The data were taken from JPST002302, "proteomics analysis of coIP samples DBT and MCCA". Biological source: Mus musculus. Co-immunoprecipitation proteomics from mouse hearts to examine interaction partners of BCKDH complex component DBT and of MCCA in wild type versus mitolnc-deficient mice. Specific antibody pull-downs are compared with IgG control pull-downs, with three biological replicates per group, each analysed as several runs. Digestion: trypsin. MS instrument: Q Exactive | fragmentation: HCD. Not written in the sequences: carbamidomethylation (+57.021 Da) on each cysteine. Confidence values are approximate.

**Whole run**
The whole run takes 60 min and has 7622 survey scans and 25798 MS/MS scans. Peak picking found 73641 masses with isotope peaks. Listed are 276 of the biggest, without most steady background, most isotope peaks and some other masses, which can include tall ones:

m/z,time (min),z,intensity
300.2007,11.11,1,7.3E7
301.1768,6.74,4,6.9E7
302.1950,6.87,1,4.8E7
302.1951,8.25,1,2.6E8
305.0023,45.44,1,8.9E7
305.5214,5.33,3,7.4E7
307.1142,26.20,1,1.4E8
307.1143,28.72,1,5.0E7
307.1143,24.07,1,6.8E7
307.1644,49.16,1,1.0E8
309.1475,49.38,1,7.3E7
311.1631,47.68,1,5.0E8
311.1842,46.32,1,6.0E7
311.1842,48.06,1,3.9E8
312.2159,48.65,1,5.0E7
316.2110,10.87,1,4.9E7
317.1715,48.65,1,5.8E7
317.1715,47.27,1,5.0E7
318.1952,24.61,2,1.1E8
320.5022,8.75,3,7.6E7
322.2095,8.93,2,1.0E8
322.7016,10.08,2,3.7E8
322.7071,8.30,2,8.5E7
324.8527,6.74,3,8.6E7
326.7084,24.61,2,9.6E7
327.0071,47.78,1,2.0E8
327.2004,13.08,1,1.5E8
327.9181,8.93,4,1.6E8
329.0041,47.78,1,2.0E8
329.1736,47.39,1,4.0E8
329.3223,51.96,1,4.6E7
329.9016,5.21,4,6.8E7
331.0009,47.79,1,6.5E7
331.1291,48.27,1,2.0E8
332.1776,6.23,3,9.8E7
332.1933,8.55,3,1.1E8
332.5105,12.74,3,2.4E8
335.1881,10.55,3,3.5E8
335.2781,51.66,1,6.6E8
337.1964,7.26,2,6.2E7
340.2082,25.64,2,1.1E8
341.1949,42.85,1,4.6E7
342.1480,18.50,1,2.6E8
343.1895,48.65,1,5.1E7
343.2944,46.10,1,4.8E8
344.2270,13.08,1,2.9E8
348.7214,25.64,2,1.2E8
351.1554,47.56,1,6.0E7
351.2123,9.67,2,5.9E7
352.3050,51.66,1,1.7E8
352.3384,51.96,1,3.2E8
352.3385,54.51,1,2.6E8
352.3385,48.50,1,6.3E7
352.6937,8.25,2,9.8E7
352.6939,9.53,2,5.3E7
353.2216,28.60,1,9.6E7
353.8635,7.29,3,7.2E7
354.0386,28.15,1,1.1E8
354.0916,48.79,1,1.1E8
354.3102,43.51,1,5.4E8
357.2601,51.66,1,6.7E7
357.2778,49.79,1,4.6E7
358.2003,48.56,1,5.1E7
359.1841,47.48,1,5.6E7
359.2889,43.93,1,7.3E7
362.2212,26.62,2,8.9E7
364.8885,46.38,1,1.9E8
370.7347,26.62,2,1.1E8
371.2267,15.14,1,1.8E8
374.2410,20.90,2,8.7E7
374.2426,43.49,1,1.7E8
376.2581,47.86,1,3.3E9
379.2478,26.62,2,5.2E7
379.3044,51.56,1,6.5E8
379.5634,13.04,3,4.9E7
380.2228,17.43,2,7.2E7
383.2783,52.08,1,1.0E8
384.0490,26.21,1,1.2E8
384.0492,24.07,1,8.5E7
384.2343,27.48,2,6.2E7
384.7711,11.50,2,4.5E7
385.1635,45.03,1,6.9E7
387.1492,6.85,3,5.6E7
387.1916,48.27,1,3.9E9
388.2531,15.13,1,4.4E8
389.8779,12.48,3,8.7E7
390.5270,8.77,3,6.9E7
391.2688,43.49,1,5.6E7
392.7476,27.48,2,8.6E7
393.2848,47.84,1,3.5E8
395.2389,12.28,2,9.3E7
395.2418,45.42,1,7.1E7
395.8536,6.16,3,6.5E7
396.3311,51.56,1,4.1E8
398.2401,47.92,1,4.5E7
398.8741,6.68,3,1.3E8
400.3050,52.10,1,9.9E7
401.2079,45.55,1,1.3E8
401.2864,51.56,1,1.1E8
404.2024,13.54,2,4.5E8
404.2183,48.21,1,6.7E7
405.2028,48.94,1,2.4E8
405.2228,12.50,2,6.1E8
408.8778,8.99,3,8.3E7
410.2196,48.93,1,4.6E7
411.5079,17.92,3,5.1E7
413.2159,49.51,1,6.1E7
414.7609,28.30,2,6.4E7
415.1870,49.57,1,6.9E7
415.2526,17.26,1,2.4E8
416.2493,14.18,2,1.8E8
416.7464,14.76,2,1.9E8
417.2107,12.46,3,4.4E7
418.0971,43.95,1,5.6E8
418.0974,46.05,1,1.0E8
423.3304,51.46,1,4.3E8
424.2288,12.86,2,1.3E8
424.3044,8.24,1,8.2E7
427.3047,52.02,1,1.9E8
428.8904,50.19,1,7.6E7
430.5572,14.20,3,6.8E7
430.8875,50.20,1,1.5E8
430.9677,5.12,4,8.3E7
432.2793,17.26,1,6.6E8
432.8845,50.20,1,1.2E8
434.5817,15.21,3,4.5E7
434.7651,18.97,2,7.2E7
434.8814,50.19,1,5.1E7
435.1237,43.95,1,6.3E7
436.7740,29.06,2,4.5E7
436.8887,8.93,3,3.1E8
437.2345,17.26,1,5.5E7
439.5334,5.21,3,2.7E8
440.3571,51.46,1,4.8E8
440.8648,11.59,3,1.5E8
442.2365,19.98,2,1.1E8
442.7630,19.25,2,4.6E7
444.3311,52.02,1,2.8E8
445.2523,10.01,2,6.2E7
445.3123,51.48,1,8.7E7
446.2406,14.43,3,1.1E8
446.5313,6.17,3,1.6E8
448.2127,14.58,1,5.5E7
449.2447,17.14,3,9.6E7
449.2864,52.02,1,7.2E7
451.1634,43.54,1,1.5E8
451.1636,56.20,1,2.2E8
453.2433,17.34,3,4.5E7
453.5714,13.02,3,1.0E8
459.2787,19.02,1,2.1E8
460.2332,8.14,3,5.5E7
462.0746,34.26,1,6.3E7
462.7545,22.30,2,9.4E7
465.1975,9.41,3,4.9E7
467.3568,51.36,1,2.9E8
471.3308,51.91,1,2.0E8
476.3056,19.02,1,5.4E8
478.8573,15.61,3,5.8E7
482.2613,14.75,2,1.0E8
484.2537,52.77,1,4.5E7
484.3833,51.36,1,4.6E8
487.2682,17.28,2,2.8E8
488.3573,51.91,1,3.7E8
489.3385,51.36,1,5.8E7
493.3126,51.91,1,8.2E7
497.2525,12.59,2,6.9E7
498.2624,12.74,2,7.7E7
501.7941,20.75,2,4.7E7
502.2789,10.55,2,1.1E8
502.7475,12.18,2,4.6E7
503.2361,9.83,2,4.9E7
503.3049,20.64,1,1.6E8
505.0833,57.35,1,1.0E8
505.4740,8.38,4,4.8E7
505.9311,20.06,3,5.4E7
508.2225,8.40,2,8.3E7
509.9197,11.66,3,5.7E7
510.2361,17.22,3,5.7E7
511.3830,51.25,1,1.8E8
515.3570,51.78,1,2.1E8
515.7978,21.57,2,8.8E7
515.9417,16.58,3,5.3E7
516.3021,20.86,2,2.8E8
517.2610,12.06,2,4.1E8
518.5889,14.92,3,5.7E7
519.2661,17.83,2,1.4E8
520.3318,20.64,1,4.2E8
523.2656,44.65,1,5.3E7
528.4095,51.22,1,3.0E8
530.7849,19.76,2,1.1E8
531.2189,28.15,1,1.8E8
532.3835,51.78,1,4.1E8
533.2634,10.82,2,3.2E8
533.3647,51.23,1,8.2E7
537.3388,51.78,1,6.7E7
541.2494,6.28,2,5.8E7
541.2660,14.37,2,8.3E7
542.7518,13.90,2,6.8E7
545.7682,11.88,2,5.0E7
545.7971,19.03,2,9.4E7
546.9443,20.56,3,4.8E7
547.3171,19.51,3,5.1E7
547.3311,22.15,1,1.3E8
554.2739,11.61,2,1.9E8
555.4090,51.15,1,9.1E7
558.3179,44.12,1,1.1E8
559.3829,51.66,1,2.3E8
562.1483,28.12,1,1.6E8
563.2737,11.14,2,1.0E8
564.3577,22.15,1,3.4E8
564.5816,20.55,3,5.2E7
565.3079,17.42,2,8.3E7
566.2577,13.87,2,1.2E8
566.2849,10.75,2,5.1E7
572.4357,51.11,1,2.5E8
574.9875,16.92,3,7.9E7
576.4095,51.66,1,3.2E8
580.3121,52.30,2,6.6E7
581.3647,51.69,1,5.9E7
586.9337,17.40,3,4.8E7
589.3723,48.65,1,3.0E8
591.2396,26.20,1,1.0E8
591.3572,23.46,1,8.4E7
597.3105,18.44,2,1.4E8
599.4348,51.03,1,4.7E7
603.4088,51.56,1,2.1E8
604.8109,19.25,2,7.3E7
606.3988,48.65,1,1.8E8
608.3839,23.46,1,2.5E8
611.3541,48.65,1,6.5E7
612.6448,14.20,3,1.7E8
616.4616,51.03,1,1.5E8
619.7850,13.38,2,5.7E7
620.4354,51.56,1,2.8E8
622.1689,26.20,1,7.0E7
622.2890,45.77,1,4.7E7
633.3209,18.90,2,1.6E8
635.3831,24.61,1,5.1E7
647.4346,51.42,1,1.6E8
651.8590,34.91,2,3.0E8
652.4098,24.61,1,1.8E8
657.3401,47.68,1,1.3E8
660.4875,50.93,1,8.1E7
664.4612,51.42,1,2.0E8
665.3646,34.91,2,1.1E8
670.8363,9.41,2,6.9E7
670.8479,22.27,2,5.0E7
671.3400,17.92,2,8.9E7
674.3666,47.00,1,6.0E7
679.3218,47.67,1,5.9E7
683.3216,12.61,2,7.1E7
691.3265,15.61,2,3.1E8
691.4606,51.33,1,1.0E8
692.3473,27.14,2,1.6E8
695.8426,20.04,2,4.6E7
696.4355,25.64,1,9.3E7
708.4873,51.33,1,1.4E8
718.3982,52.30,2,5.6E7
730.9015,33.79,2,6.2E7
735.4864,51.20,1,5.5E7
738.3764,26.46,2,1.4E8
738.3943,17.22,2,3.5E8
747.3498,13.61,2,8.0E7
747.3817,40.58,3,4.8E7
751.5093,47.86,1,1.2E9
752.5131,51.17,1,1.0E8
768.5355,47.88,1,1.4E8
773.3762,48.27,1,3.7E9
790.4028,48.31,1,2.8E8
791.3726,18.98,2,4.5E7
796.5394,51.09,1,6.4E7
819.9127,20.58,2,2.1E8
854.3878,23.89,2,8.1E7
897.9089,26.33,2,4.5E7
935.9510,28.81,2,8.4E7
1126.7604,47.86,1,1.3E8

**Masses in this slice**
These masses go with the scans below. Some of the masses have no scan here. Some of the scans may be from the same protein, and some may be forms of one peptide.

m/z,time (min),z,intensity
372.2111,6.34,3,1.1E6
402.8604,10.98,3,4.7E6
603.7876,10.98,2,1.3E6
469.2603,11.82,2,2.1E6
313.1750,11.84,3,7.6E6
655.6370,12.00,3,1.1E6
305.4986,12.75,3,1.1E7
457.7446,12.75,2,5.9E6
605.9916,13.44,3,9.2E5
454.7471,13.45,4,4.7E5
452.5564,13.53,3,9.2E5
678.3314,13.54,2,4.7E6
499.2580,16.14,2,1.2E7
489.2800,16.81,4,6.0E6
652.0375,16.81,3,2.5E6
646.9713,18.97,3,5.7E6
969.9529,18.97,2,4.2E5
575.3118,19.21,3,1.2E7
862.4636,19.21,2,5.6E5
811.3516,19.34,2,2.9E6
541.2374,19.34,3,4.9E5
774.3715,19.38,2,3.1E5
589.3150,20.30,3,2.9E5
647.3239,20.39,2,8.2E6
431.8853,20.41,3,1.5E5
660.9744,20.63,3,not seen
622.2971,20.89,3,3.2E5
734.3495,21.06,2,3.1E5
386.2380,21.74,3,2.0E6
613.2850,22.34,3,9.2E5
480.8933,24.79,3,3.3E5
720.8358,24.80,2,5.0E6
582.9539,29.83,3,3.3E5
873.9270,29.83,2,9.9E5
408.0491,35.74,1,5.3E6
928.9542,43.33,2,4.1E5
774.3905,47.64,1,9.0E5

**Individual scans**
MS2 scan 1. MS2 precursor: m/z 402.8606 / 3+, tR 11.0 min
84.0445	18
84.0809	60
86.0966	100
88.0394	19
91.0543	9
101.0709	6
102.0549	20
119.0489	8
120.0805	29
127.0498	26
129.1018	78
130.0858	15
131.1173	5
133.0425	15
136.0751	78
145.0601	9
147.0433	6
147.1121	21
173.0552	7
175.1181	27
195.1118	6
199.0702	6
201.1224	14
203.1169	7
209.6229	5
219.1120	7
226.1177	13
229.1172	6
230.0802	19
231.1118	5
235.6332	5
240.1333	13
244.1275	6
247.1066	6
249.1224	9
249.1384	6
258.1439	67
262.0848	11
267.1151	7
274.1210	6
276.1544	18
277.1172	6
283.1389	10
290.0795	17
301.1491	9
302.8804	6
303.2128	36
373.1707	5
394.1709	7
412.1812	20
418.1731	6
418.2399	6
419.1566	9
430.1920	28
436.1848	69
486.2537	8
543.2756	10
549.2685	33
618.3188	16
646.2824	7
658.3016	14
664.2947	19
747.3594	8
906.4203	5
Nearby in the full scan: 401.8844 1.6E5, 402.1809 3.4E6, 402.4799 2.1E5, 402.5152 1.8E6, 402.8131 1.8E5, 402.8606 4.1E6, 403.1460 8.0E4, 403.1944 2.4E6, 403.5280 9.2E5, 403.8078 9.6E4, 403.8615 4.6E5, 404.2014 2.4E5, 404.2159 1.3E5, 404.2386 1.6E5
Peaks accounted for: 84.0445 (imm E-H2O); 84.0809 (imm K-NH3); 86.0966 (imm L/I); 88.0394 (imm D); 102.0549 (imm E); 129.1018 (y1-H2O); 130.0858 (y1-NH3); 133.0425 (imm C(cam)); 145.0601 (a2); 147.1121 (y1); 173.0552 (b2); 201.1224 (int. LD-CO); 229.1172 (int. LD); 244.1275 (int. DK); 258.1439 (y2-H2O); 262.0848 (int. CE-CO); 274.1210 (int. LC); 276.1544 (y2); 283.1389 (b3-H2O); 290.0795 (int. CE); 301.1491 (b3); 373.1707 (int. DKE); 412.1812 (b4-H2O); 418.1731 (y3-H2O); 419.1566 (y3-NH3); 430.1920 (b4); 436.1848 (y3); 486.2537 (int. DKEL); 543.2756 (b5); 549.2685 (y4); 646.2824 (y5-H2O); 658.3016 (b6); 664.2947 (y5); 906.4203 (y7)
Ranked matches:
1) GDKELDLCEK [99%]
Protein: Titin (Ttn, A2ASS6)

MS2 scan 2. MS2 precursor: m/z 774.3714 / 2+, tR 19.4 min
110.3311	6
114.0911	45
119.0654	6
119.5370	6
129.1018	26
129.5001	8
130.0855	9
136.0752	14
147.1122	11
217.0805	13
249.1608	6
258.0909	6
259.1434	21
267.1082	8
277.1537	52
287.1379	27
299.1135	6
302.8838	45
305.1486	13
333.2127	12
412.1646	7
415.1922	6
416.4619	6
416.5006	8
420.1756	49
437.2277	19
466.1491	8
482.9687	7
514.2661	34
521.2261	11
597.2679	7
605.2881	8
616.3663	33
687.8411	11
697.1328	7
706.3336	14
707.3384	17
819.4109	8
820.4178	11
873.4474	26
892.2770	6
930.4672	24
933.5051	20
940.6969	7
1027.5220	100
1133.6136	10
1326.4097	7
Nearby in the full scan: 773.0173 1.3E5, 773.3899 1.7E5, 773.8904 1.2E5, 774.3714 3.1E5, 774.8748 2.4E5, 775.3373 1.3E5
Peaks accounted for: 114.0911 (a1); 129.1018 (y1-H2O); 130.0855 (y1-NH3); 136.0752 (imm Y); 147.1122 (y1); 217.0805 (int. DT); 258.0909 (int. PC); 277.1537 (a2); 287.1379 (b2-H2O); 305.1486 (b2); 333.2127 (y3); 412.1646 (int. PGPC); 420.1756 (b3); 437.2277 (y8^2); 514.2661 (y10^2); 521.2261 (b4); 616.3663 (y6); 873.4474 (y8); 930.4672 (y9); 1027.5220 (y10)
Ranked matches:
1) (ac)-VYDTPGPCPSVSVK [90%]
Protein: Titin (Ttn, A2ASS6)

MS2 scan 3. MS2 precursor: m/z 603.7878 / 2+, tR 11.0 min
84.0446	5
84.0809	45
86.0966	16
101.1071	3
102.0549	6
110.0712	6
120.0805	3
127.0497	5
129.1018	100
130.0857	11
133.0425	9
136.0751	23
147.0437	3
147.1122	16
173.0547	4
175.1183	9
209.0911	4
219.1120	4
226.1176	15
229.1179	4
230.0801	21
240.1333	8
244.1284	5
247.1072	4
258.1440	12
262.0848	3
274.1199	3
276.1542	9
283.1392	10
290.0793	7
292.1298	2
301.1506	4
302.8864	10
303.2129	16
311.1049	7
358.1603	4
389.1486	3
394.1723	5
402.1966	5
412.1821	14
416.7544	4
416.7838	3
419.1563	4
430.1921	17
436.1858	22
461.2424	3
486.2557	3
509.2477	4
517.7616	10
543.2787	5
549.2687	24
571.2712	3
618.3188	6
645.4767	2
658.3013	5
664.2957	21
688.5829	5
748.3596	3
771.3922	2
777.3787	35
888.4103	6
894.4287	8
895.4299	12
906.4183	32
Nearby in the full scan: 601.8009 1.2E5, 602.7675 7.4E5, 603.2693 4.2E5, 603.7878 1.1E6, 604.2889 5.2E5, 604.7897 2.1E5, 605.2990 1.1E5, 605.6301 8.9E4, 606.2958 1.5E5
Same neutral mass as scan 1, at another charge and at about the same time. The peaks in common include scan 1's b5, b6, y1, y2, y3, y4, y5 and y7.
Peaks accounted for: 84.0446 (imm E-H2O); 84.0809 (imm K-NH3); 86.0966 (imm L/I); 101.1071 (imm K); 102.0549 (imm E); 129.1018 (y1-H2O); 130.0857 (y1-NH3); 133.0425 (imm C(cam)); 147.1122 (y1); 173.0547 (b2); 229.1179 (int. LD); 244.1284 (int. DK); 258.1440 (y2-H2O); 262.0848 (int. CE-CO); 274.1199 (int. LC); 276.1542 (y2); 283.1392 (b3-H2O); 290.0793 (int. CE); 301.1506 (b3); 358.1603 (int. ELD); 389.1486 (int. DLC); 402.1966 (a4); 412.1821 (b4-H2O); 419.1563 (y3-NH3); 430.1921 (b4); 436.1858 (y3); 486.2557 (int. DKEL); 509.2477 (y8-NH3^2); 517.7616 (y8^2); 543.2787 (b5); 549.2687 (y4); 658.3013 (b6); 664.2957 (y5); 771.3922 (b7); 777.3787 (y6); 888.4103 (y7-H2O); 906.4183 (y7)
Ranked matches:
1) GDKELDLCEK [99%]
Protein: Titin (Ttn, A2ASS6)

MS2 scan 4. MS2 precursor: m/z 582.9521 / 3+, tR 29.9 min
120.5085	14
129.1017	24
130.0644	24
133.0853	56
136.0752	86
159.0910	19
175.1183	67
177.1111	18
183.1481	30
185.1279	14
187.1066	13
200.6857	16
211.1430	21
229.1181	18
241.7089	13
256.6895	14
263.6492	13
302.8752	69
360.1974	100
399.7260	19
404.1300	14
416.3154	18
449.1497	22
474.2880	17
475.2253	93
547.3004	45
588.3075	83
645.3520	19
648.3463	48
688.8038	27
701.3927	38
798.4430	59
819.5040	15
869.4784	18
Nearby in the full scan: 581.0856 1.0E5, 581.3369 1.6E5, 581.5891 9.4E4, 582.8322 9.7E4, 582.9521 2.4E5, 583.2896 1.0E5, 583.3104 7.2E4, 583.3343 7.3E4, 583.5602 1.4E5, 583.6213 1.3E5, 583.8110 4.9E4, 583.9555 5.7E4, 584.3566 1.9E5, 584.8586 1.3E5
Peaks accounted for: 159.0910 (imm W); 175.1183 (y1); 183.1481 (int. PL-CO); 211.1430 (int. PL); 229.1181 (int. LD); 360.1974 (y4); 399.7260 (y8^2); 449.1497 (int. M(ox)WD); 475.2253 (y5); 588.3075 (y6); 701.3927 (y7); 798.4430 (y8); 869.4784 (y9)
Ranked matches:
1) GSATLM(ox)WDAPLLDGGAR [90%]
Protein: Titin (Ttn, A2ASS6)

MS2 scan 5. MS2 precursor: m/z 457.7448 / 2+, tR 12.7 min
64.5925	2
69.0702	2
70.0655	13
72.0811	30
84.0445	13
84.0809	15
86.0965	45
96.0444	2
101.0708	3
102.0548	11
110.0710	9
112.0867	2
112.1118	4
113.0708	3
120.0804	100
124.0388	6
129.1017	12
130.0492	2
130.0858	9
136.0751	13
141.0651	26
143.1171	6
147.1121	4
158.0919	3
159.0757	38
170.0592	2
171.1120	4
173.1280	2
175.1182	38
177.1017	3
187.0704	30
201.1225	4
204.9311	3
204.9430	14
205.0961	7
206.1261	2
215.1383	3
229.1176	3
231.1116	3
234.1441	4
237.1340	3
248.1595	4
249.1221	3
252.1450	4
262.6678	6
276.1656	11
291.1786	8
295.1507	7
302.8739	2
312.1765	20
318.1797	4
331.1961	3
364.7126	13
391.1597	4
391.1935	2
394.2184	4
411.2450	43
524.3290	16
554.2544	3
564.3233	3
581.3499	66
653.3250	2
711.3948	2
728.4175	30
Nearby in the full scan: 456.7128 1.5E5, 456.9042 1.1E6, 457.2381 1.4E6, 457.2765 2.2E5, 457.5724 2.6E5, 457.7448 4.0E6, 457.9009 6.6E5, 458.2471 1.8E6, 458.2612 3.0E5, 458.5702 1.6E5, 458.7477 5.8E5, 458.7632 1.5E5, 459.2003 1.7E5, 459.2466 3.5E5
Peaks accounted for: 72.0811 (imm V); 84.0445 (imm E-H2O); 86.0965 (imm L/I); 102.0548 (imm E); 110.0710 (imm H); 112.0867 (imm R-NH3); 120.0804 (imm F); 143.1171 (int. GI-CO); 158.0919 (y1-NH3); 159.0757 (a2); 171.1120 (int. GI); 175.1182 (y1); 177.1017 (int. FG-CO); 187.0704 (b2); 205.0961 (int. FG); 237.1340 (int. VH); 262.6678 (y4^2); 291.1786 (y5^2); 295.1507 (y2-NH3); 312.1765 (y2); 318.1797 (int. FGI); 364.7126 (y6^2); 391.1597 (b4); 394.2184 (y3-NH3); 411.2450 (y3); 524.3290 (y4); 564.3233 (y5-NH3); 581.3499 (y5); 711.3948 (y6-NH3); 728.4175 (y6)
Ranked matches:
1) GEFGIVHR [99%]
Protein: Titin (Ttn, A2ASS6)

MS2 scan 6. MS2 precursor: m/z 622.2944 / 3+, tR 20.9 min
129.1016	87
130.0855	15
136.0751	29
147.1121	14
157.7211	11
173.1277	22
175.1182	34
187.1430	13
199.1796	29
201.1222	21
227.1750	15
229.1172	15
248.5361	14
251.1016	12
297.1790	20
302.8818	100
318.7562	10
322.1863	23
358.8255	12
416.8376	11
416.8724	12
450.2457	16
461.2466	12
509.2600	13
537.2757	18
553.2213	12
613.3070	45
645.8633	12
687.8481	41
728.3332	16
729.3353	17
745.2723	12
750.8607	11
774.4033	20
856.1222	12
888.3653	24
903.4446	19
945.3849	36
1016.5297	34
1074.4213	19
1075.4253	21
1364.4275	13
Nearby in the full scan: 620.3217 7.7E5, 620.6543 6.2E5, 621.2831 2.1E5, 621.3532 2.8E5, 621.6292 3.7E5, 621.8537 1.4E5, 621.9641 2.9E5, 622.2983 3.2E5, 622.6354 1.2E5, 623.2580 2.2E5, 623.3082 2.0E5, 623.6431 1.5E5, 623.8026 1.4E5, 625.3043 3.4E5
Peaks accounted for: 136.0751 (imm Y); 175.1182 (y1); 322.1863 (y2); 450.2457 (y3); 613.3070 (y4); 728.3332 (y5); 729.3353 (y5 M+1); 888.3653 (y6); 945.3849 (y7); 1074.4213 (y8); 1075.4253 (y8 M+1)
Ranked matches:
1) LKVTSLM(ox)EGCDYQFR picked at isotope +2 [90%]
Protein: Titin (Ttn, A2ASS6)

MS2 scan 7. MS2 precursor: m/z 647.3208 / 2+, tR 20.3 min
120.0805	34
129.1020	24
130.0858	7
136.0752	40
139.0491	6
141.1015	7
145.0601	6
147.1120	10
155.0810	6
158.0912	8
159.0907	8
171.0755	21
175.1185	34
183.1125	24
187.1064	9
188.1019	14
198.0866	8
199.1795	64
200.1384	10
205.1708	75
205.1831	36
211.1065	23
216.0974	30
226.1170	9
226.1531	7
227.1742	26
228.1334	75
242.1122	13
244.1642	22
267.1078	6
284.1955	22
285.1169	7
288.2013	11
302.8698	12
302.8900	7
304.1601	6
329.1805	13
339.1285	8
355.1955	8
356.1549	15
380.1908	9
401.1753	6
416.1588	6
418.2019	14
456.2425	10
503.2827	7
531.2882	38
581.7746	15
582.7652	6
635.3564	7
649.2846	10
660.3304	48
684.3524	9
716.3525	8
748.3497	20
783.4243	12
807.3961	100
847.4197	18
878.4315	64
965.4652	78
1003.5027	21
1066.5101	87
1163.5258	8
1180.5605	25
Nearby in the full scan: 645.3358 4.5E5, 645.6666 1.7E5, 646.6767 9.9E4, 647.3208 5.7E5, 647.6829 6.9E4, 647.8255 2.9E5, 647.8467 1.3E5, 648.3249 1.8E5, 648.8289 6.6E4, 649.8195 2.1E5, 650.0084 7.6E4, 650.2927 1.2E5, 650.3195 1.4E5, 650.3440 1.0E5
Peaks accounted for: 120.0805 (imm F); 158.0912 (y1-NH3); 175.1185 (y1); 188.1019 (int. NT-CO); 198.0866 (int. NT-H2O); 200.1384 (a2); 211.1065 (b2-NH3); 216.0974 (int. NT); 228.1334 (b2); 304.1601 (y2); 329.1805 (b3); 401.1753 (y3-NH3); 418.2019 (y3); 531.2882 (y4); 581.7746 (y10-H2O^2); 660.3304 (y5); 807.3961 (y6); 878.4315 (y7); 965.4652 (y8); 1066.5101 (y9); 1163.5258 (y10-NH3); 1180.5605 (y10)
Ranked matches:
1) INTSAFELNER [90%]
Protein: Titin (Ttn, A2ASS6)

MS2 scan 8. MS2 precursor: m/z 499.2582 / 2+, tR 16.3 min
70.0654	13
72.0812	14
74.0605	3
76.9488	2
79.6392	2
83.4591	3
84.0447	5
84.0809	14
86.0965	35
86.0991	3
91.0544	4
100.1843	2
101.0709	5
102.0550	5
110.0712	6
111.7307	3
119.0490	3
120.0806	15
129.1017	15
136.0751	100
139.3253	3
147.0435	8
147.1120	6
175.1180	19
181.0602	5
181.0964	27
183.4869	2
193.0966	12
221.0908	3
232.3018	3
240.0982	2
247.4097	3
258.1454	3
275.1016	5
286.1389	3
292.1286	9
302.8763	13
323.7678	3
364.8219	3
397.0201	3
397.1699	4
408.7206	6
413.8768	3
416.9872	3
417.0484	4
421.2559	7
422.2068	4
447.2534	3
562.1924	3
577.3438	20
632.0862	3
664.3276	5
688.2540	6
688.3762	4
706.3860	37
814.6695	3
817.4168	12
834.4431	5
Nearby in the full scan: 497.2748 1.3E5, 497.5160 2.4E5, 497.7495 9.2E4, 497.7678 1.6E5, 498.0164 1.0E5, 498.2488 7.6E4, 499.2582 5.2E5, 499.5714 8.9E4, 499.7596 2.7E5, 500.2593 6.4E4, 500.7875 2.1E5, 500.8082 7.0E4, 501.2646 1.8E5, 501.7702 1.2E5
Peaks accounted for: 72.0812 (imm V); 84.0447 (imm E-H2O); 101.0709 (imm Q); 102.0550 (imm E); 120.0806 (imm F); 136.0751 (imm Y); 175.1180 (y1); 275.1016 (b2-NH3); 286.1389 (int. EGV); 292.1286 (b2); 408.7206 (y7-H2O^2); 421.2559 (y3); 577.3438 (y5); 688.3762 (y6-H2O); 706.3860 (y6); 817.4168 (y7-NH3); 834.4431 (y7)
Ranked matches:
1) YQEGVFVR [99%]
Protein: Titin (Ttn, A2ASS6)

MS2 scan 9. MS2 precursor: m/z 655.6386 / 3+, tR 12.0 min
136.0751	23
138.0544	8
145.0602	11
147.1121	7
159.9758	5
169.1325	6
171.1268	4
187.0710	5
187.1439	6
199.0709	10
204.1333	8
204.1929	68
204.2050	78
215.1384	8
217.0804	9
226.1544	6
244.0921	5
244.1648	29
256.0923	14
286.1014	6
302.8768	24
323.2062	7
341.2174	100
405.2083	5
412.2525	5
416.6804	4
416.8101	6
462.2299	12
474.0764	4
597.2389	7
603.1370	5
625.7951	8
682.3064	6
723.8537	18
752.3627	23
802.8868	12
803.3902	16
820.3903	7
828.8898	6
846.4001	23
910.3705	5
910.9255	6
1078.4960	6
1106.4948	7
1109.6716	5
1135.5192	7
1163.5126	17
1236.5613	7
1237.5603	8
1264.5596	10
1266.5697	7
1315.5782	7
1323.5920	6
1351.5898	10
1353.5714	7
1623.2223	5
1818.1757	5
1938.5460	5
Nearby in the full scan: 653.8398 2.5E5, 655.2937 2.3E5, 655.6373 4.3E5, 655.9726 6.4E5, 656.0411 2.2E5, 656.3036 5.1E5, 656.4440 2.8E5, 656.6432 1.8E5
Peaks accounted for: 136.0751 (imm Y); 145.0602 (b2); 147.1121 (y1); 226.1544 (y2-H2O); 244.1648 (y2); 256.0923 (b3-H2O); 323.2062 (y3-H2O); 341.2174 (y3); 412.2525 (y4); 625.7951 (y10^2); 723.8537 (y12^2); 752.3627 (y13^2); 802.8868 (y14^2); 803.3902 (y14^2 M+1); 846.4001 (y15^2); 910.9255 (y16^2)
Ranked matches:
1) GSESTGPVTCRD(me)EYAPPK [30%]
2) GSESTGPVTCR(me)DEYAPPK [25%]
3) GSESTGPVTCRDE(me)YAPPK [20%]
The doubt is over which residue is modified.
Protein: Titin (Ttn, A2ASS6), if the peptide is right

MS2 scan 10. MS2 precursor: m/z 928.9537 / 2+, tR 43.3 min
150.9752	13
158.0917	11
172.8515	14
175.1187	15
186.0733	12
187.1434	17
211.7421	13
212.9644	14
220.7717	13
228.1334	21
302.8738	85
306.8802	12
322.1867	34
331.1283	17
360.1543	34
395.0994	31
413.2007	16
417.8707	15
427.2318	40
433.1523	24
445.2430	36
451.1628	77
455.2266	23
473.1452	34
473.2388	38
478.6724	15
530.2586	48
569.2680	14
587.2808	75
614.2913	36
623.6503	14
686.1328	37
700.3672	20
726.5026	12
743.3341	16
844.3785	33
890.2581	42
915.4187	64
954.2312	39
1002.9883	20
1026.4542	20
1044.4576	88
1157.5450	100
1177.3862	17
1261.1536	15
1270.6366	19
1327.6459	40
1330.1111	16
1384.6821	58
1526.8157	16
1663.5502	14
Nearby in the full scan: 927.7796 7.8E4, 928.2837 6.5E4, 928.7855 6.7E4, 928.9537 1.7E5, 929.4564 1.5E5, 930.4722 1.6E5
Peaks accounted for: 158.0917 (y1-NH3); 175.1187 (y1); 228.1334 (int. IGG); 322.1867 (y2); 360.1543 (b3); 445.2430 (a4); 455.2266 (b4-H2O); 473.2388 (b4); 530.2586 (b5); 569.2680 (b6-H2O); 587.2808 (b6); 614.2913 (y4); 700.3672 (b7); 743.3341 (y5); 844.3785 (y6); 915.4187 (y7); 1026.4542 (y8-H2O); 1044.4576 (y8); 1157.5450 (y9); 1270.6366 (y10); 1327.6459 (y11); 1384.6821 (y12)
Ranked matches:
1) (pyro)-QFTIGGLLEATEYEFR [99%]
Protein: Titin (Ttn, A2ASS6)

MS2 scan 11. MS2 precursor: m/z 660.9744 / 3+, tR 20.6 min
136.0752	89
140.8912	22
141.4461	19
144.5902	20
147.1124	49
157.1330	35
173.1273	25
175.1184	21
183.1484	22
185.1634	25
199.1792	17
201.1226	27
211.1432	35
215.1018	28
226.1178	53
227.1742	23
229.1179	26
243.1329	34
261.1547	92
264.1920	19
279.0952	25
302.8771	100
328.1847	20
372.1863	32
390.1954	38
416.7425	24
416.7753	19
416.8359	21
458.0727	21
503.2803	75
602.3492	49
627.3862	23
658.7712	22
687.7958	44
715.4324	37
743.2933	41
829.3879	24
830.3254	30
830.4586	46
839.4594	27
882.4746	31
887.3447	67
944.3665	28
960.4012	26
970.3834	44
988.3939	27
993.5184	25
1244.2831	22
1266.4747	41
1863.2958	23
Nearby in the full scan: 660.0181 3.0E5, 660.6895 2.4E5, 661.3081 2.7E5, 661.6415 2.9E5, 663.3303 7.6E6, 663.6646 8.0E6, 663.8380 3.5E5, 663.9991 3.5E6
Peaks accounted for: 136.0752 (imm Y); 147.1124 (y1); 201.1226 (int. DL-CO); 215.1018 (a2); 229.1179 (int. DL); 243.1329 (int. LE); 261.1547 (y2); 279.0952 (int. YD); 328.1847 (int. DLV); 372.1863 (y3-H2O); 390.1954 (y3); 503.2803 (y4); 602.3492 (y5); 715.4324 (y6); 743.2933 (b6); 830.3254 (b7); 830.4586 (y7); 887.3447 (b8); 960.4012 (a9); 970.3834 (b9-H2O); 988.3939 (b9); 993.5184 (y8); 1266.4747 (b11)
Ranked matches:
1) (ac)-EADRNDSGTYDLVLENK [65%]
Protein: Titin (Ttn, A2ASS6), if the peptide is right

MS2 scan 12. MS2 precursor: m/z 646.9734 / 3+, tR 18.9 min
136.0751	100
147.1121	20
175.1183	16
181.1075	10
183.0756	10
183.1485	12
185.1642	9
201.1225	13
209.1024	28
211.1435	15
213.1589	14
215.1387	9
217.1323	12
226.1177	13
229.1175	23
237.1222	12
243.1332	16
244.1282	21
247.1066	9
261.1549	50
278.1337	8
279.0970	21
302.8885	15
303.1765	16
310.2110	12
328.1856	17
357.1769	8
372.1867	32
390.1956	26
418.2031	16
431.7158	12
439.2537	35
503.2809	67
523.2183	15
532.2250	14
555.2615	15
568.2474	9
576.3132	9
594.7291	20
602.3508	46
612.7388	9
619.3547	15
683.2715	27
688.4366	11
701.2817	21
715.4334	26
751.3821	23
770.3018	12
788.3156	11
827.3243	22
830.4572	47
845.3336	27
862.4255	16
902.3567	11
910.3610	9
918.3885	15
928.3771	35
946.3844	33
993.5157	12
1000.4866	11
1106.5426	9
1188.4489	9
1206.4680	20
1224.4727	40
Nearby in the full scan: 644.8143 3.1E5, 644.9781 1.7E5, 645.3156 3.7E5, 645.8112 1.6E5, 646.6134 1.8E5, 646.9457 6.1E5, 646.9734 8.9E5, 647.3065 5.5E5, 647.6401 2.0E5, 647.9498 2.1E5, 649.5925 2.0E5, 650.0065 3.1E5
Peaks accounted for: 136.0751 (imm Y); 147.1121 (y1); 183.0756 (b2-H2O); 185.1642 (int. LV-CO); 201.1225 (int. DL-CO); 213.1589 (int. LV); 215.1387 (int. LE-CO); 229.1175 (int. DL); 243.1332 (int. LE); 244.1282 (y2-NH3); 261.1549 (y2); 279.0970 (int. YD); 328.1856 (int. DLV); 357.1769 (int. LEN); 372.1867 (y3-H2O); 390.1956 (y3); 503.2809 (y4); 568.2474 (b5-H2O); 602.3508 (y5); 612.7388 (b11^2); 683.2715 (b6-H2O); 701.2817 (b6); 715.4334 (y6); 770.3018 (b7-H2O); 788.3156 (b7); 827.3243 (b8-H2O); 830.4572 (y7); 845.3336 (b8); 918.3885 (a9); 928.3771 (b9-H2O); 946.3844 (b9); 993.5157 (y8); 1206.4680 (b11-H2O); 1224.4727 (b11)
Ranked matches:
1) EADRNDSGTYDLVLENK [99%]
Protein: Titin (Ttn, A2ASS6)

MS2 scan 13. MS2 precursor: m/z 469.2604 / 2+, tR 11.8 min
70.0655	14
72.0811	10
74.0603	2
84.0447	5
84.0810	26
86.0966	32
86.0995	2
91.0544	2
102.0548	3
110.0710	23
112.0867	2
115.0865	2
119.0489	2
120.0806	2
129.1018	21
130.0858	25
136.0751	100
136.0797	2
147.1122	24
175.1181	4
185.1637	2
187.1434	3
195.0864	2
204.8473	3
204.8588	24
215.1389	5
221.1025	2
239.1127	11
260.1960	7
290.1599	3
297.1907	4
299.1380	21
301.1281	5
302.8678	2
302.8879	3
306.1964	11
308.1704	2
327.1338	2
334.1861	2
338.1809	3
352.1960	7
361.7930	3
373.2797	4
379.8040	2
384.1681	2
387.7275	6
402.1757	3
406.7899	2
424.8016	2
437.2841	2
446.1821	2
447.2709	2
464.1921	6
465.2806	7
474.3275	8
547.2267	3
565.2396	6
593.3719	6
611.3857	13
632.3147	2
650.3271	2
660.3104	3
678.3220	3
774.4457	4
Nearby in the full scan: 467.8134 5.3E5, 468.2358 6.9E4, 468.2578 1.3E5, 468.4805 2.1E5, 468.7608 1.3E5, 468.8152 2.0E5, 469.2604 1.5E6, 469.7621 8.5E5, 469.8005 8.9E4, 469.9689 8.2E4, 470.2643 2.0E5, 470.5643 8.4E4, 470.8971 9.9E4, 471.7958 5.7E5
Peaks accounted for: 74.0603 (imm T); 84.0810 (imm K-NH3); 86.0966 (imm L/I); 110.0710 (imm H); 129.1018 (y1-H2O); 130.0858 (y1-NH3); 136.0751 (imm Y); 147.1122 (y1); 187.1434 (int. TL-CO); 215.1389 (int. TL); 221.1025 (int. HT-H2O); 239.1127 (int. HT); 260.1960 (y2); 297.1907 (y5-H2O^2); 299.1380 (a2); 301.1281 (int. YH); 306.1964 (y5^2); 327.1338 (b2); 334.1861 (int. HTL-H2O); 352.1960 (int. HTL); 373.2797 (y3); 384.1681 (int. YHT-H2O); 387.7275 (y6^2); 402.1757 (int. YHT); 446.1821 (b3-H2O); 464.1921 (b3); 465.2806 (int. HTLI); 474.3275 (y4); 547.2267 (b4-H2O); 565.2396 (b4); 593.3719 (y5-H2O); 611.3857 (y5); 650.3271 (a5); 660.3104 (b5-H2O); 678.3220 (b5); 774.4457 (y6)
Ranked matches:
1) YYHTLIK [99%]
Protein: Titin (Ttn, A2ASS6)

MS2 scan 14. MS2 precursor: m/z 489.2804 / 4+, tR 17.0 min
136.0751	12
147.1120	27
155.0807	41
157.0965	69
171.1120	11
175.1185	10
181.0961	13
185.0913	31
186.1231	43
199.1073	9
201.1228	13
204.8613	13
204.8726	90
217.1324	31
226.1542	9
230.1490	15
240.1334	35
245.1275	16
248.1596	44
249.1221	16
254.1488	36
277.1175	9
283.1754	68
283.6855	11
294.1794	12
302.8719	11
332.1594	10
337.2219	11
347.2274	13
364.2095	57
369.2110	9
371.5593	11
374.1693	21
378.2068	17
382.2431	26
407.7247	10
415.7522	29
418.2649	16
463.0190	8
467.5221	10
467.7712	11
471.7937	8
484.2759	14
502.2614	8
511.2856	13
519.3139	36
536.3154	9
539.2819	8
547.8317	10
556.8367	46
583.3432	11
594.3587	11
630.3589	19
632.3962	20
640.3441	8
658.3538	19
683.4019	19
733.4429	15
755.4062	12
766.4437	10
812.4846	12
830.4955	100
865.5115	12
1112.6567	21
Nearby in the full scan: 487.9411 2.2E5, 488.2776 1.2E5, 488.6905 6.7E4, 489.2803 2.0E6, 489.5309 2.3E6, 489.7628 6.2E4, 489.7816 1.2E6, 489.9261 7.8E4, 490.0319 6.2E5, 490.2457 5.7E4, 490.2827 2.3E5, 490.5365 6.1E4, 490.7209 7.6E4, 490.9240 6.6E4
Peaks accounted for: 147.1120 (y1); 157.0965 (a2); 185.0913 (b2); 201.1228 (y4-NH3^2); 230.1490 (y2-H2O); 248.1596 (y2); 254.1488 (int. PGV); 283.1754 (int. KPG); 332.1594 (b3); 347.2274 (y3); 371.5593 (y11^3); 374.1693 (int. PFE); 382.2431 (int. KPGV); 415.7522 (y8^2); 418.2649 (y4); 467.5221 (y18^4); 467.7712 (y18^4 M+1); 484.2759 (int. PTITA); 502.2614 (int. PFEK); 519.3139 (y5); 536.3154 (int. PGVPGK); 547.8317 (y11-H2O^2); 556.8367 (y11^2); 583.3432 (int. PTITAV); 594.3587 (int. PGKPTI); 632.3962 (y6); 683.4019 (y14^2); 733.4429 (y7); 812.4846 (y8-H2O); 830.4955 (y8); 1112.6567 (y11)
Ranked matches:
1) SPFEKPGVPGKPTITAVTK [99%]
Protein: Titin (Ttn, A2ASS6)

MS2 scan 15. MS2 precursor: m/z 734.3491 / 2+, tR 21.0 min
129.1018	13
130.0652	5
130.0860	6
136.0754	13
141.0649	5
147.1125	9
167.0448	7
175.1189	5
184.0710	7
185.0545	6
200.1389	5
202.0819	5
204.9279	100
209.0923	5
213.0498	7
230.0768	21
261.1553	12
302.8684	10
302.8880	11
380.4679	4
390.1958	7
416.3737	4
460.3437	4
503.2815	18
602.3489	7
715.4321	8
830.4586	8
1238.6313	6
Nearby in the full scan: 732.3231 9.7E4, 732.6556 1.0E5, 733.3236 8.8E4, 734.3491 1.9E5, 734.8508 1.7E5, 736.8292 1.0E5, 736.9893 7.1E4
Against scan 12, this peptide measures about 471.21 Da lighter. Shared peaks include that scan's y1, y2, y3, y4, y5, y6 and y7.
Peaks accounted for: 129.1018 (y1-H2O); 130.0860 (y1-NH3); 136.0754 (imm Y); 147.1125 (y1); 202.0819 (a2); 213.0498 (b2-NH3); 230.0768 (b2); 261.1553 (y2); 390.1958 (y3); 503.2815 (y4); 602.3489 (y5); 715.4321 (y6); 830.4586 (y7); 1238.6313 (y11)
Ranked matches:
1) NDSGTYDLVLENK [99%]
Protein: Titin (Ttn, A2ASS6)

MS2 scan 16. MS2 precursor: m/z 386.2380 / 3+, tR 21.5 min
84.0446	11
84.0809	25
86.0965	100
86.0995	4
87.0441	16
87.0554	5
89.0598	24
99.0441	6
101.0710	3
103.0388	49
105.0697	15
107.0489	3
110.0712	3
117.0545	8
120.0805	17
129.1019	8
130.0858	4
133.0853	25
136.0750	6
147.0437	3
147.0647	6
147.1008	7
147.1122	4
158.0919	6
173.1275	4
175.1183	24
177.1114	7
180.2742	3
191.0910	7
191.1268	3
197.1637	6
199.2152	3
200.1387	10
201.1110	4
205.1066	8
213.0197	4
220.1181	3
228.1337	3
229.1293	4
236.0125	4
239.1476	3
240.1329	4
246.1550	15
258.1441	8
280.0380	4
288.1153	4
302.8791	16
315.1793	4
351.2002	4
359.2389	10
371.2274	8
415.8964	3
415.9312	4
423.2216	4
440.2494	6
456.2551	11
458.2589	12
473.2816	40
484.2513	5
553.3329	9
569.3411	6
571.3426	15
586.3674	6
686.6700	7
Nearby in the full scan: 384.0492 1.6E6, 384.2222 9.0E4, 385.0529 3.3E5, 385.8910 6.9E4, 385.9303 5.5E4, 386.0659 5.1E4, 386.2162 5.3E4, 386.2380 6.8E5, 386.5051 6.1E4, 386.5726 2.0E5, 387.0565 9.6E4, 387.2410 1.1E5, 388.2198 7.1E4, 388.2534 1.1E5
Peaks accounted for: 84.0446 (imm E-H2O); 84.0809 (imm K-NH3); 86.0965 (imm L/I); 87.0554 (imm N); 158.0919 (y1-NH3); 175.1183 (y1); 177.1114 (b3-H2O^2); 200.1387 (int. LN-CO); 228.1337 (int. LN); 229.1293 (y2-NH3); 240.1329 (b2-H2O); 246.1550 (y2); 258.1441 (b2); 359.2389 (y3); 371.2274 (b3); 440.2494 (b4-H2O); 456.2551 (y4-NH3); 458.2589 (b4); 473.2816 (y4); 553.3329 (b5-H2O); 569.3411 (y5-NH3); 571.3426 (b5); 586.3674 (y5)
Ranked matches:
1) KEISILNIAR [99%]
Protein: Titin (Ttn, A2ASS6)

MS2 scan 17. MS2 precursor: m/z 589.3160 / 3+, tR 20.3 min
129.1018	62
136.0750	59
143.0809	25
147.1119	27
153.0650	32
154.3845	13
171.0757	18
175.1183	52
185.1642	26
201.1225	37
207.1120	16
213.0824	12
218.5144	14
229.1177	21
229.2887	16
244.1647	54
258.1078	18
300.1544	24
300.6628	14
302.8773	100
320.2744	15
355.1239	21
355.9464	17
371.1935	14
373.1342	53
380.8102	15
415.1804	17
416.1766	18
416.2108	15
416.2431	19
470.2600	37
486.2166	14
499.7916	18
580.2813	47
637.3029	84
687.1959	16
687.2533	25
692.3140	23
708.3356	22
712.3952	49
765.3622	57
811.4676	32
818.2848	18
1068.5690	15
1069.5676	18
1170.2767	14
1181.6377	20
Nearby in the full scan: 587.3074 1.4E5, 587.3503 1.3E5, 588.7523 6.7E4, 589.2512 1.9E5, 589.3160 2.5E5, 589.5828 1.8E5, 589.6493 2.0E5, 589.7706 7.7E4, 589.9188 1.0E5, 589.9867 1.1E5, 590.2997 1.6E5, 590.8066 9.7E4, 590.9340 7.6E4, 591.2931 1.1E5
Peaks accounted for: 129.1018 (y1-H2O); 143.0809 (a2); 147.1119 (y1); 153.0650 (b2-H2O); 171.0757 (b2); 244.1647 (y2); 258.1078 (b3); 300.1544 (int. LDA); 355.1239 (b4-H2O); 371.1935 (int. LDAA); 373.1342 (b4); 470.2600 (y4); 486.2166 (b5); 712.3952 (y7); 811.4676 (y8); 1068.5690 (y11); 1069.5676 (y11 M+1); 1181.6377 (y12)
Ranked matches:
1) (ac)-AGSDLVLDAAVGGKPEPK [90%]
Protein: Titin (Ttn, A2ASS6)

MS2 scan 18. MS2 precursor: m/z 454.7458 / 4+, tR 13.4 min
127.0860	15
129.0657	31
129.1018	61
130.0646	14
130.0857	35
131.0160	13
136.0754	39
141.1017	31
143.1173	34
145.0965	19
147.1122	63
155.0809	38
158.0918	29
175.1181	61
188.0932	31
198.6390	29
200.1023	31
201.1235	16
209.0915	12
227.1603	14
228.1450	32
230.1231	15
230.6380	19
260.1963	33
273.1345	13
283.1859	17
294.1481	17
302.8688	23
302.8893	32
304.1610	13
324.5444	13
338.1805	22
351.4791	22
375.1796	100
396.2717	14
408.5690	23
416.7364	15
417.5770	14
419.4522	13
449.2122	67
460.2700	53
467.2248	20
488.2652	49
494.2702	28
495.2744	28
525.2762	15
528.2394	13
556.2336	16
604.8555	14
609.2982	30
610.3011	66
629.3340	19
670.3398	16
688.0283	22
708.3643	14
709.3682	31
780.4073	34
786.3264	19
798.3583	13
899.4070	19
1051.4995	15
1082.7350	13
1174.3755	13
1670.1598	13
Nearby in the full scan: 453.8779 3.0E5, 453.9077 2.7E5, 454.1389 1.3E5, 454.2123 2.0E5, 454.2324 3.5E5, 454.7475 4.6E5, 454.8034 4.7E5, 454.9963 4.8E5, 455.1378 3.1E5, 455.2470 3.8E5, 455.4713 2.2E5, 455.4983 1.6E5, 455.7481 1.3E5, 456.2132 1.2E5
Peaks accounted for: 129.1018 (y1-H2O); 130.0857 (y1-NH3); 147.1122 (y1); 188.0932 (b3^2); 228.1450 (b2); 260.1963 (y2); 375.1796 (b3); 460.2700 (a4); 488.2652 (b4); 629.3340 (y11^2)
Ranked matches:
1) RAM(ox)IATSETHTELVIK [90%]
Protein: Titin (Ttn, A2ASS6)

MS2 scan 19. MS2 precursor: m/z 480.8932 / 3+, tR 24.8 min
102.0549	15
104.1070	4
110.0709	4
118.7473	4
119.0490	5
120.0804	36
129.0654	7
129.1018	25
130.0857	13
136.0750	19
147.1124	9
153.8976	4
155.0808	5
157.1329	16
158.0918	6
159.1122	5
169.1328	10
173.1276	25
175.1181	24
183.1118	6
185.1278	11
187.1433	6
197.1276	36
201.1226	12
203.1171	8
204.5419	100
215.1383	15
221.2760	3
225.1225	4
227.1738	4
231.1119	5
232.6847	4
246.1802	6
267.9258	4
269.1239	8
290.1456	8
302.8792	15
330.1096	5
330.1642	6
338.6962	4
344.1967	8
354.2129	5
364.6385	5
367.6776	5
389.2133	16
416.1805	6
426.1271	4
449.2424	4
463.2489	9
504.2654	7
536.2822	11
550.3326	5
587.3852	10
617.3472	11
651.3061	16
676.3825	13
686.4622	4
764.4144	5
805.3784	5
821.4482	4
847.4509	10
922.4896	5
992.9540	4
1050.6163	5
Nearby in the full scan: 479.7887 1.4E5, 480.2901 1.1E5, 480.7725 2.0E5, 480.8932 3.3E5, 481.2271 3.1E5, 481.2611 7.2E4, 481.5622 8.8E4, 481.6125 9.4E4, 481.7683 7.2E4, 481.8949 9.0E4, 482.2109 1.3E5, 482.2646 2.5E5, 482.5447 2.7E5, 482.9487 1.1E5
Peaks accounted for: 102.0549 (a1); 120.0804 (imm F); 158.0918 (y1-NH3); 175.1181 (y1); 215.1383 (a2); 225.1225 (b2-H2O); 290.1456 (y2); 330.1642 (b3); 389.2133 (y3); 536.2822 (y4); 651.3061 (y5); 805.3784 (y7-CH4SO)
Ranked matches:
1) EISLEAM(ox)DFVDR [99%]
Protein: Titin (Ttn, A2ASS6)

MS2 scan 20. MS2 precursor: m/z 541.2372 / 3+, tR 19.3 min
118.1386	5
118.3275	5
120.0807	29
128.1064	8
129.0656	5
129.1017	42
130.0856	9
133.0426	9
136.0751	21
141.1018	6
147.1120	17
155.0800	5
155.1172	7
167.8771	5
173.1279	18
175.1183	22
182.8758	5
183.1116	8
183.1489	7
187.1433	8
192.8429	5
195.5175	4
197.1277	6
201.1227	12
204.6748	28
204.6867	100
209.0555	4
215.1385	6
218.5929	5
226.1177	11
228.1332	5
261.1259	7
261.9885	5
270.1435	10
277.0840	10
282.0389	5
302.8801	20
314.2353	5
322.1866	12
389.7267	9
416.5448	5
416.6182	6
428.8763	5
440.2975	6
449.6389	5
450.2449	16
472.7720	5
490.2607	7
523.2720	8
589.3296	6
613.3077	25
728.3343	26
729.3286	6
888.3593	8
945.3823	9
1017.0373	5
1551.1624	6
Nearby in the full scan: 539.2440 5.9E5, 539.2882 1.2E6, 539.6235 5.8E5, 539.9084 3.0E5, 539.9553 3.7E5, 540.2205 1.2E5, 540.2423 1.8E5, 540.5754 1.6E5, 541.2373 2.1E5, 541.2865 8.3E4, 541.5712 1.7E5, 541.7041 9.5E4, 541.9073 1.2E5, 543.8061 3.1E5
Peaks accounted for: 120.0807 (imm F); 133.0426 (imm C(cam)); 136.0751 (imm Y); 173.1279 (a2); 175.1183 (y1); 183.1116 (b2-H2O); 201.1227 (b2); 270.1435 (b3-H2O); 322.1866 (y2); 450.2449 (y3); 613.3077 (y4); 728.3343 (y5); 888.3593 (y6); 945.3823 (y7)
Ranked matches:
1) VTSLM(ox)EGCDYQFR [99%]
Protein: Titin (Ttn, A2ASS6)

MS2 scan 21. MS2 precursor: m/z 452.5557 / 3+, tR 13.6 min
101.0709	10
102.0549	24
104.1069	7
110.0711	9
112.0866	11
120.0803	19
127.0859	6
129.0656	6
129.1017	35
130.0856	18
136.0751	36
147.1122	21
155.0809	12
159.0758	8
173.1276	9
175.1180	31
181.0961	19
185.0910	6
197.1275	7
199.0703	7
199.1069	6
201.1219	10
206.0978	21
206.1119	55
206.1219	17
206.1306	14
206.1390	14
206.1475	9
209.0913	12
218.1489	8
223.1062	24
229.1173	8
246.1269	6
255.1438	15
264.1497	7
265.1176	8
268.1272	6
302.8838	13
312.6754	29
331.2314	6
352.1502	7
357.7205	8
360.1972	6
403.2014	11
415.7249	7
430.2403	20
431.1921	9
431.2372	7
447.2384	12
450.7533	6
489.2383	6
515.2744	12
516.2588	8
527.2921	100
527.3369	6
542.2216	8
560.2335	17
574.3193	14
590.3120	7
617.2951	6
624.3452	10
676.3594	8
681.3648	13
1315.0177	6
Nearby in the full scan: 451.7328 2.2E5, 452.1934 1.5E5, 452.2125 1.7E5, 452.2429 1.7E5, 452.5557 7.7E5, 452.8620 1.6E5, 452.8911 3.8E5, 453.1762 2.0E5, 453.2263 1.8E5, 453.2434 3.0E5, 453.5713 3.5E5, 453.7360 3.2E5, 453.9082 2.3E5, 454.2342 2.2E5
Peaks accounted for: 102.0549 (a1); 112.0866 (imm R-NH3); 136.0751 (imm Y); 175.1180 (y1); 199.1069 (a2); 209.0913 (b2-H2O); 255.1438 (y2-NH3); 264.1497 (y5^2); 312.6754 (y6^2); 352.1502 (int. SYT); 430.2403 (y4); 527.2921 (y5); 560.2335 (b5-H2O); 624.3452 (y6); 681.3648 (y7)
Ranked matches:
1) EPSYTPGPPSAPR [90%]
Protein: Titin (Ttn, A2ASS6)

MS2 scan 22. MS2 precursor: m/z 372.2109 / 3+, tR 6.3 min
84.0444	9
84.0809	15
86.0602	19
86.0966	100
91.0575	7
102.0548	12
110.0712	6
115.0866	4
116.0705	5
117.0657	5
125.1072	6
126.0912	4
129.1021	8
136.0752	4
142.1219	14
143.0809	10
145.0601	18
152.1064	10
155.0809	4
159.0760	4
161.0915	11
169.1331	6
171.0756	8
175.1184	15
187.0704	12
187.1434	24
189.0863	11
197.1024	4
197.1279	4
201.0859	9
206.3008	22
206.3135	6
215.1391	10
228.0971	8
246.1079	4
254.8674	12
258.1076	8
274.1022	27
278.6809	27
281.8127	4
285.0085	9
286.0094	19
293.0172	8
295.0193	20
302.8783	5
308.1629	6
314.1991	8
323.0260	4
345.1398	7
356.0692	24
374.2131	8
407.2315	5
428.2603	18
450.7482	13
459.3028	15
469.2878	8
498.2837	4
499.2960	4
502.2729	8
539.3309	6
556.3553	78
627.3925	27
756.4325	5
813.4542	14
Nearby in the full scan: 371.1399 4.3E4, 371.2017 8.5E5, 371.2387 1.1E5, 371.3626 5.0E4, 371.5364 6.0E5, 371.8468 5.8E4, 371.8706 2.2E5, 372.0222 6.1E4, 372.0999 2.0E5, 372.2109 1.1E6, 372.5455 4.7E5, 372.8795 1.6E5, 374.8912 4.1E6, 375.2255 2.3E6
Peaks accounted for: 84.0444 (imm E-H2O); 84.0809 (imm K-NH3); 86.0966 (imm L/I); 102.0548 (imm E); 117.0657 (int. SG-CO); 129.1021 (y1-H2O); 145.0601 (int. SG); 155.0809 (int. PG); 159.0760 (int. GE-CO); 161.0915 (int. TS-CO); 171.0756 (int. TS-H2O); 187.0704 (int. GE); 187.1434 (a2); 189.0863 (int. TS); 197.1279 (b2-H2O); 201.0859 (int. EA); 215.1391 (b2); 228.0971 (int. TSG-H2O); 246.1079 (int. TSG); 258.1076 (int. GEA); 274.1022 (int. SGE); 278.6809 (y5^2); 314.1991 (y6^2); 345.1398 (int. SGEA); 407.2315 (y8^2); 450.7482 (y9^2); 459.3028 (y4); 539.3309 (y5-NH3); 556.3553 (y5); 627.3925 (y6); 756.4325 (y7); 813.4542 (y8)
Ranked matches:
1) LTSGEAPGVRK [99%]
Protein: Titin (Ttn, A2ASS6)

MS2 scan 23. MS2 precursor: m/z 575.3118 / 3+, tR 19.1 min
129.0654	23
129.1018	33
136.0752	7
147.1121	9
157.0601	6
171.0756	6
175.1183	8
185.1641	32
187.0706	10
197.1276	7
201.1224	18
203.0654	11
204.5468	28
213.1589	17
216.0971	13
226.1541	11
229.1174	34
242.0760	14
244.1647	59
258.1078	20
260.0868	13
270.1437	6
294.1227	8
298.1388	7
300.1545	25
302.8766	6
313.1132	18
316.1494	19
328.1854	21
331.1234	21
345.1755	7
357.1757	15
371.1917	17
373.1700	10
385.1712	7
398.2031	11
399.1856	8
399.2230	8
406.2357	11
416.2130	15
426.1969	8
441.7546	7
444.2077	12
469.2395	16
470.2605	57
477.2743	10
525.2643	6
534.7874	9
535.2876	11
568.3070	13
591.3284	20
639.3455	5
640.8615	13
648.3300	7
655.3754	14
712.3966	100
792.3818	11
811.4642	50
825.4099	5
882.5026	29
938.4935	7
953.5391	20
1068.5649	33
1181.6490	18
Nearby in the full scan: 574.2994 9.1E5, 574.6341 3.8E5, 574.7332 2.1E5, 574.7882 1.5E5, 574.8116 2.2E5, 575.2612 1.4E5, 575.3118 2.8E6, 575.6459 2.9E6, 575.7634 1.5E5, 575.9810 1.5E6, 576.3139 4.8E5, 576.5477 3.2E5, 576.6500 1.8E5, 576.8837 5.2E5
Relative to scan 17, the neutral mass is about 42.01 Da lighter. The peaks in common include scan 17's y1, y2, y4, y7, y8, y11 and y12. Shifted by that mass: scan 17's b2 to 129.0654, b3 to 216.0971, b4 to 331.1234, b5 to 444.2077.
Peaks accounted for: 129.0654 (b2); 129.1018 (y1-H2O); 147.1121 (y1); 185.1641 (int. LV-CO); 187.0706 (int. DA); 201.1224 (int. DL-CO); 203.0654 (int. SD); 213.1589 (int. LV); 216.0971 (b3); 226.1541 (y2-H2O); 229.1174 (int. DL); 242.0760 (int. GSD-H2O); 244.1647 (y2); 258.1078 (int. DAA); 260.0868 (int. GSD); 298.1388 (int. SDL-H2O); 300.1545 (int. LDA); 313.1132 (b4-H2O); 316.1494 (int. SDL); 328.1854 (int. DLV); 331.1234 (b4); 357.1757 (int. DAAV); 371.1917 (int. LDAA); 373.1700 (int. GSDL); 399.2230 (int. VLDA); 406.2357 (y8^2); 416.2130 (a5); 426.1969 (b5-H2O); 441.7546 (y9^2); 444.2077 (b5); 470.2605 (y4); 477.2743 (y10^2); 525.2643 (b6-H2O); 534.7874 (y11^2); 535.2876 (y11^2 M+1); 591.3284 (y12^2); 640.8615 (y13^2); 655.3754 (y6); 712.3966 (y7); 811.4642 (y8); 882.5026 (y9); 953.5391 (y10); 1068.5649 (y11); 1181.6490 (y12)
Ranked matches:
1) AGSDLVLDAAVGGKPEPK [99%]
Protein: Titin (Ttn, A2ASS6)

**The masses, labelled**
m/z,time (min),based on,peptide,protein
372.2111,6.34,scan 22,LTSGEAPGVRK,Ttn
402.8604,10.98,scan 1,GDKELDLCEK,Ttn
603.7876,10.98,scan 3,GDKELDLCEK,Ttn
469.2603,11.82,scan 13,YYHTLIK,Ttn
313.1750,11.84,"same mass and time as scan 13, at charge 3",YYHTLIK,Ttn
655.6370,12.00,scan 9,GSESTGPVTCRD(me)EYAPPK (only a guess),"Ttn, if the peptide is right"
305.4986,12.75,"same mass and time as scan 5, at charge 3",GEFGIVHR,Ttn
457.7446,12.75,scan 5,GEFGIVHR,Ttn
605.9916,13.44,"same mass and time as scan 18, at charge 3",RAM(ox)IATSETHTELVIK,Ttn
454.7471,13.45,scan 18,RAM(ox)IATSETHTELVIK,Ttn
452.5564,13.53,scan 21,EPSYTPGPPSAPR,Ttn
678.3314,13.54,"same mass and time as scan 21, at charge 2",EPSYTPGPPSAPR,Ttn
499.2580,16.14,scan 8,YQEGVFVR,Ttn
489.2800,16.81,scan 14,SPFEKPGVPGKPTITAVTK,Ttn
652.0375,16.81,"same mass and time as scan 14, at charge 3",SPFEKPGVPGKPTITAVTK,Ttn
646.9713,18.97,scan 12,EADRNDSGTYDLVLENK,Ttn
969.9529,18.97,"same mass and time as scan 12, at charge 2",EADRNDSGTYDLVLENK,Ttn
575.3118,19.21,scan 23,AGSDLVLDAAVGGKPEPK,Ttn
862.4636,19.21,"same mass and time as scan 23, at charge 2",AGSDLVLDAAVGGKPEPK,Ttn
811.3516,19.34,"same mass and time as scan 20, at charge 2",VTSLM(ox)EGCDYQFR,Ttn
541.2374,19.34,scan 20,VTSLM(ox)EGCDYQFR,Ttn
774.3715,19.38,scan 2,(ac)-VYDTPGPCPSVSVK,Ttn
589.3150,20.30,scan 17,(ac)-AGSDLVLDAAVGGKPEPK,Ttn
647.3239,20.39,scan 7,INTSAFELNER,Ttn
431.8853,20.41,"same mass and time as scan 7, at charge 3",INTSAFELNER,Ttn
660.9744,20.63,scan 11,(ac)-EADRNDSGTYDLVLENK (uncertain),"Ttn, if the peptide is right"
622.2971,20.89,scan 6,LKVTSLM(ox)EGCDYQFR picked at isotope +2,Ttn
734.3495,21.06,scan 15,NDSGTYDLVLENK,Ttn
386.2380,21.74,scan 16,KEISILNIAR,Ttn
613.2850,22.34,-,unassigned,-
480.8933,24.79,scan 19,EISLEAM(ox)DFVDR,Ttn
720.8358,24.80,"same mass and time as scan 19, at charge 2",EISLEAM(ox)DFVDR,Ttn
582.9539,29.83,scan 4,GSATLM(ox)WDAPLLDGGAR,Ttn
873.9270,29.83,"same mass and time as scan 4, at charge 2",GSATLM(ox)WDAPLLDGGAR,Ttn
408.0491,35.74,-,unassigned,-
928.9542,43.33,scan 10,(pyro)-QFTIGGLLEATEYEFR,Ttn
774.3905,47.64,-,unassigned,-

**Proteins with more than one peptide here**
- Scans 1, 2, 3, 4, 5, 6, 7, 8, 10, 12, 13, 14, 15, 16, 17, 18, 19, 20, 21, 22 and 23: 19 peptides of Titin (Ttn, A2ASS6). These scans cover residues 30252-30268, 30850-30867, 30873-30882, 31089-31103, 31126-31138, 31323-31336, 31931-31938, 31969-32001, 32278-32293, 32316-32326, 32609-32627, 33049-33056, 33083-33092, 33125-33135, 33262-33273 and 33314-33320 of its 35213 residues. Scans 9 and 11 may belong here too.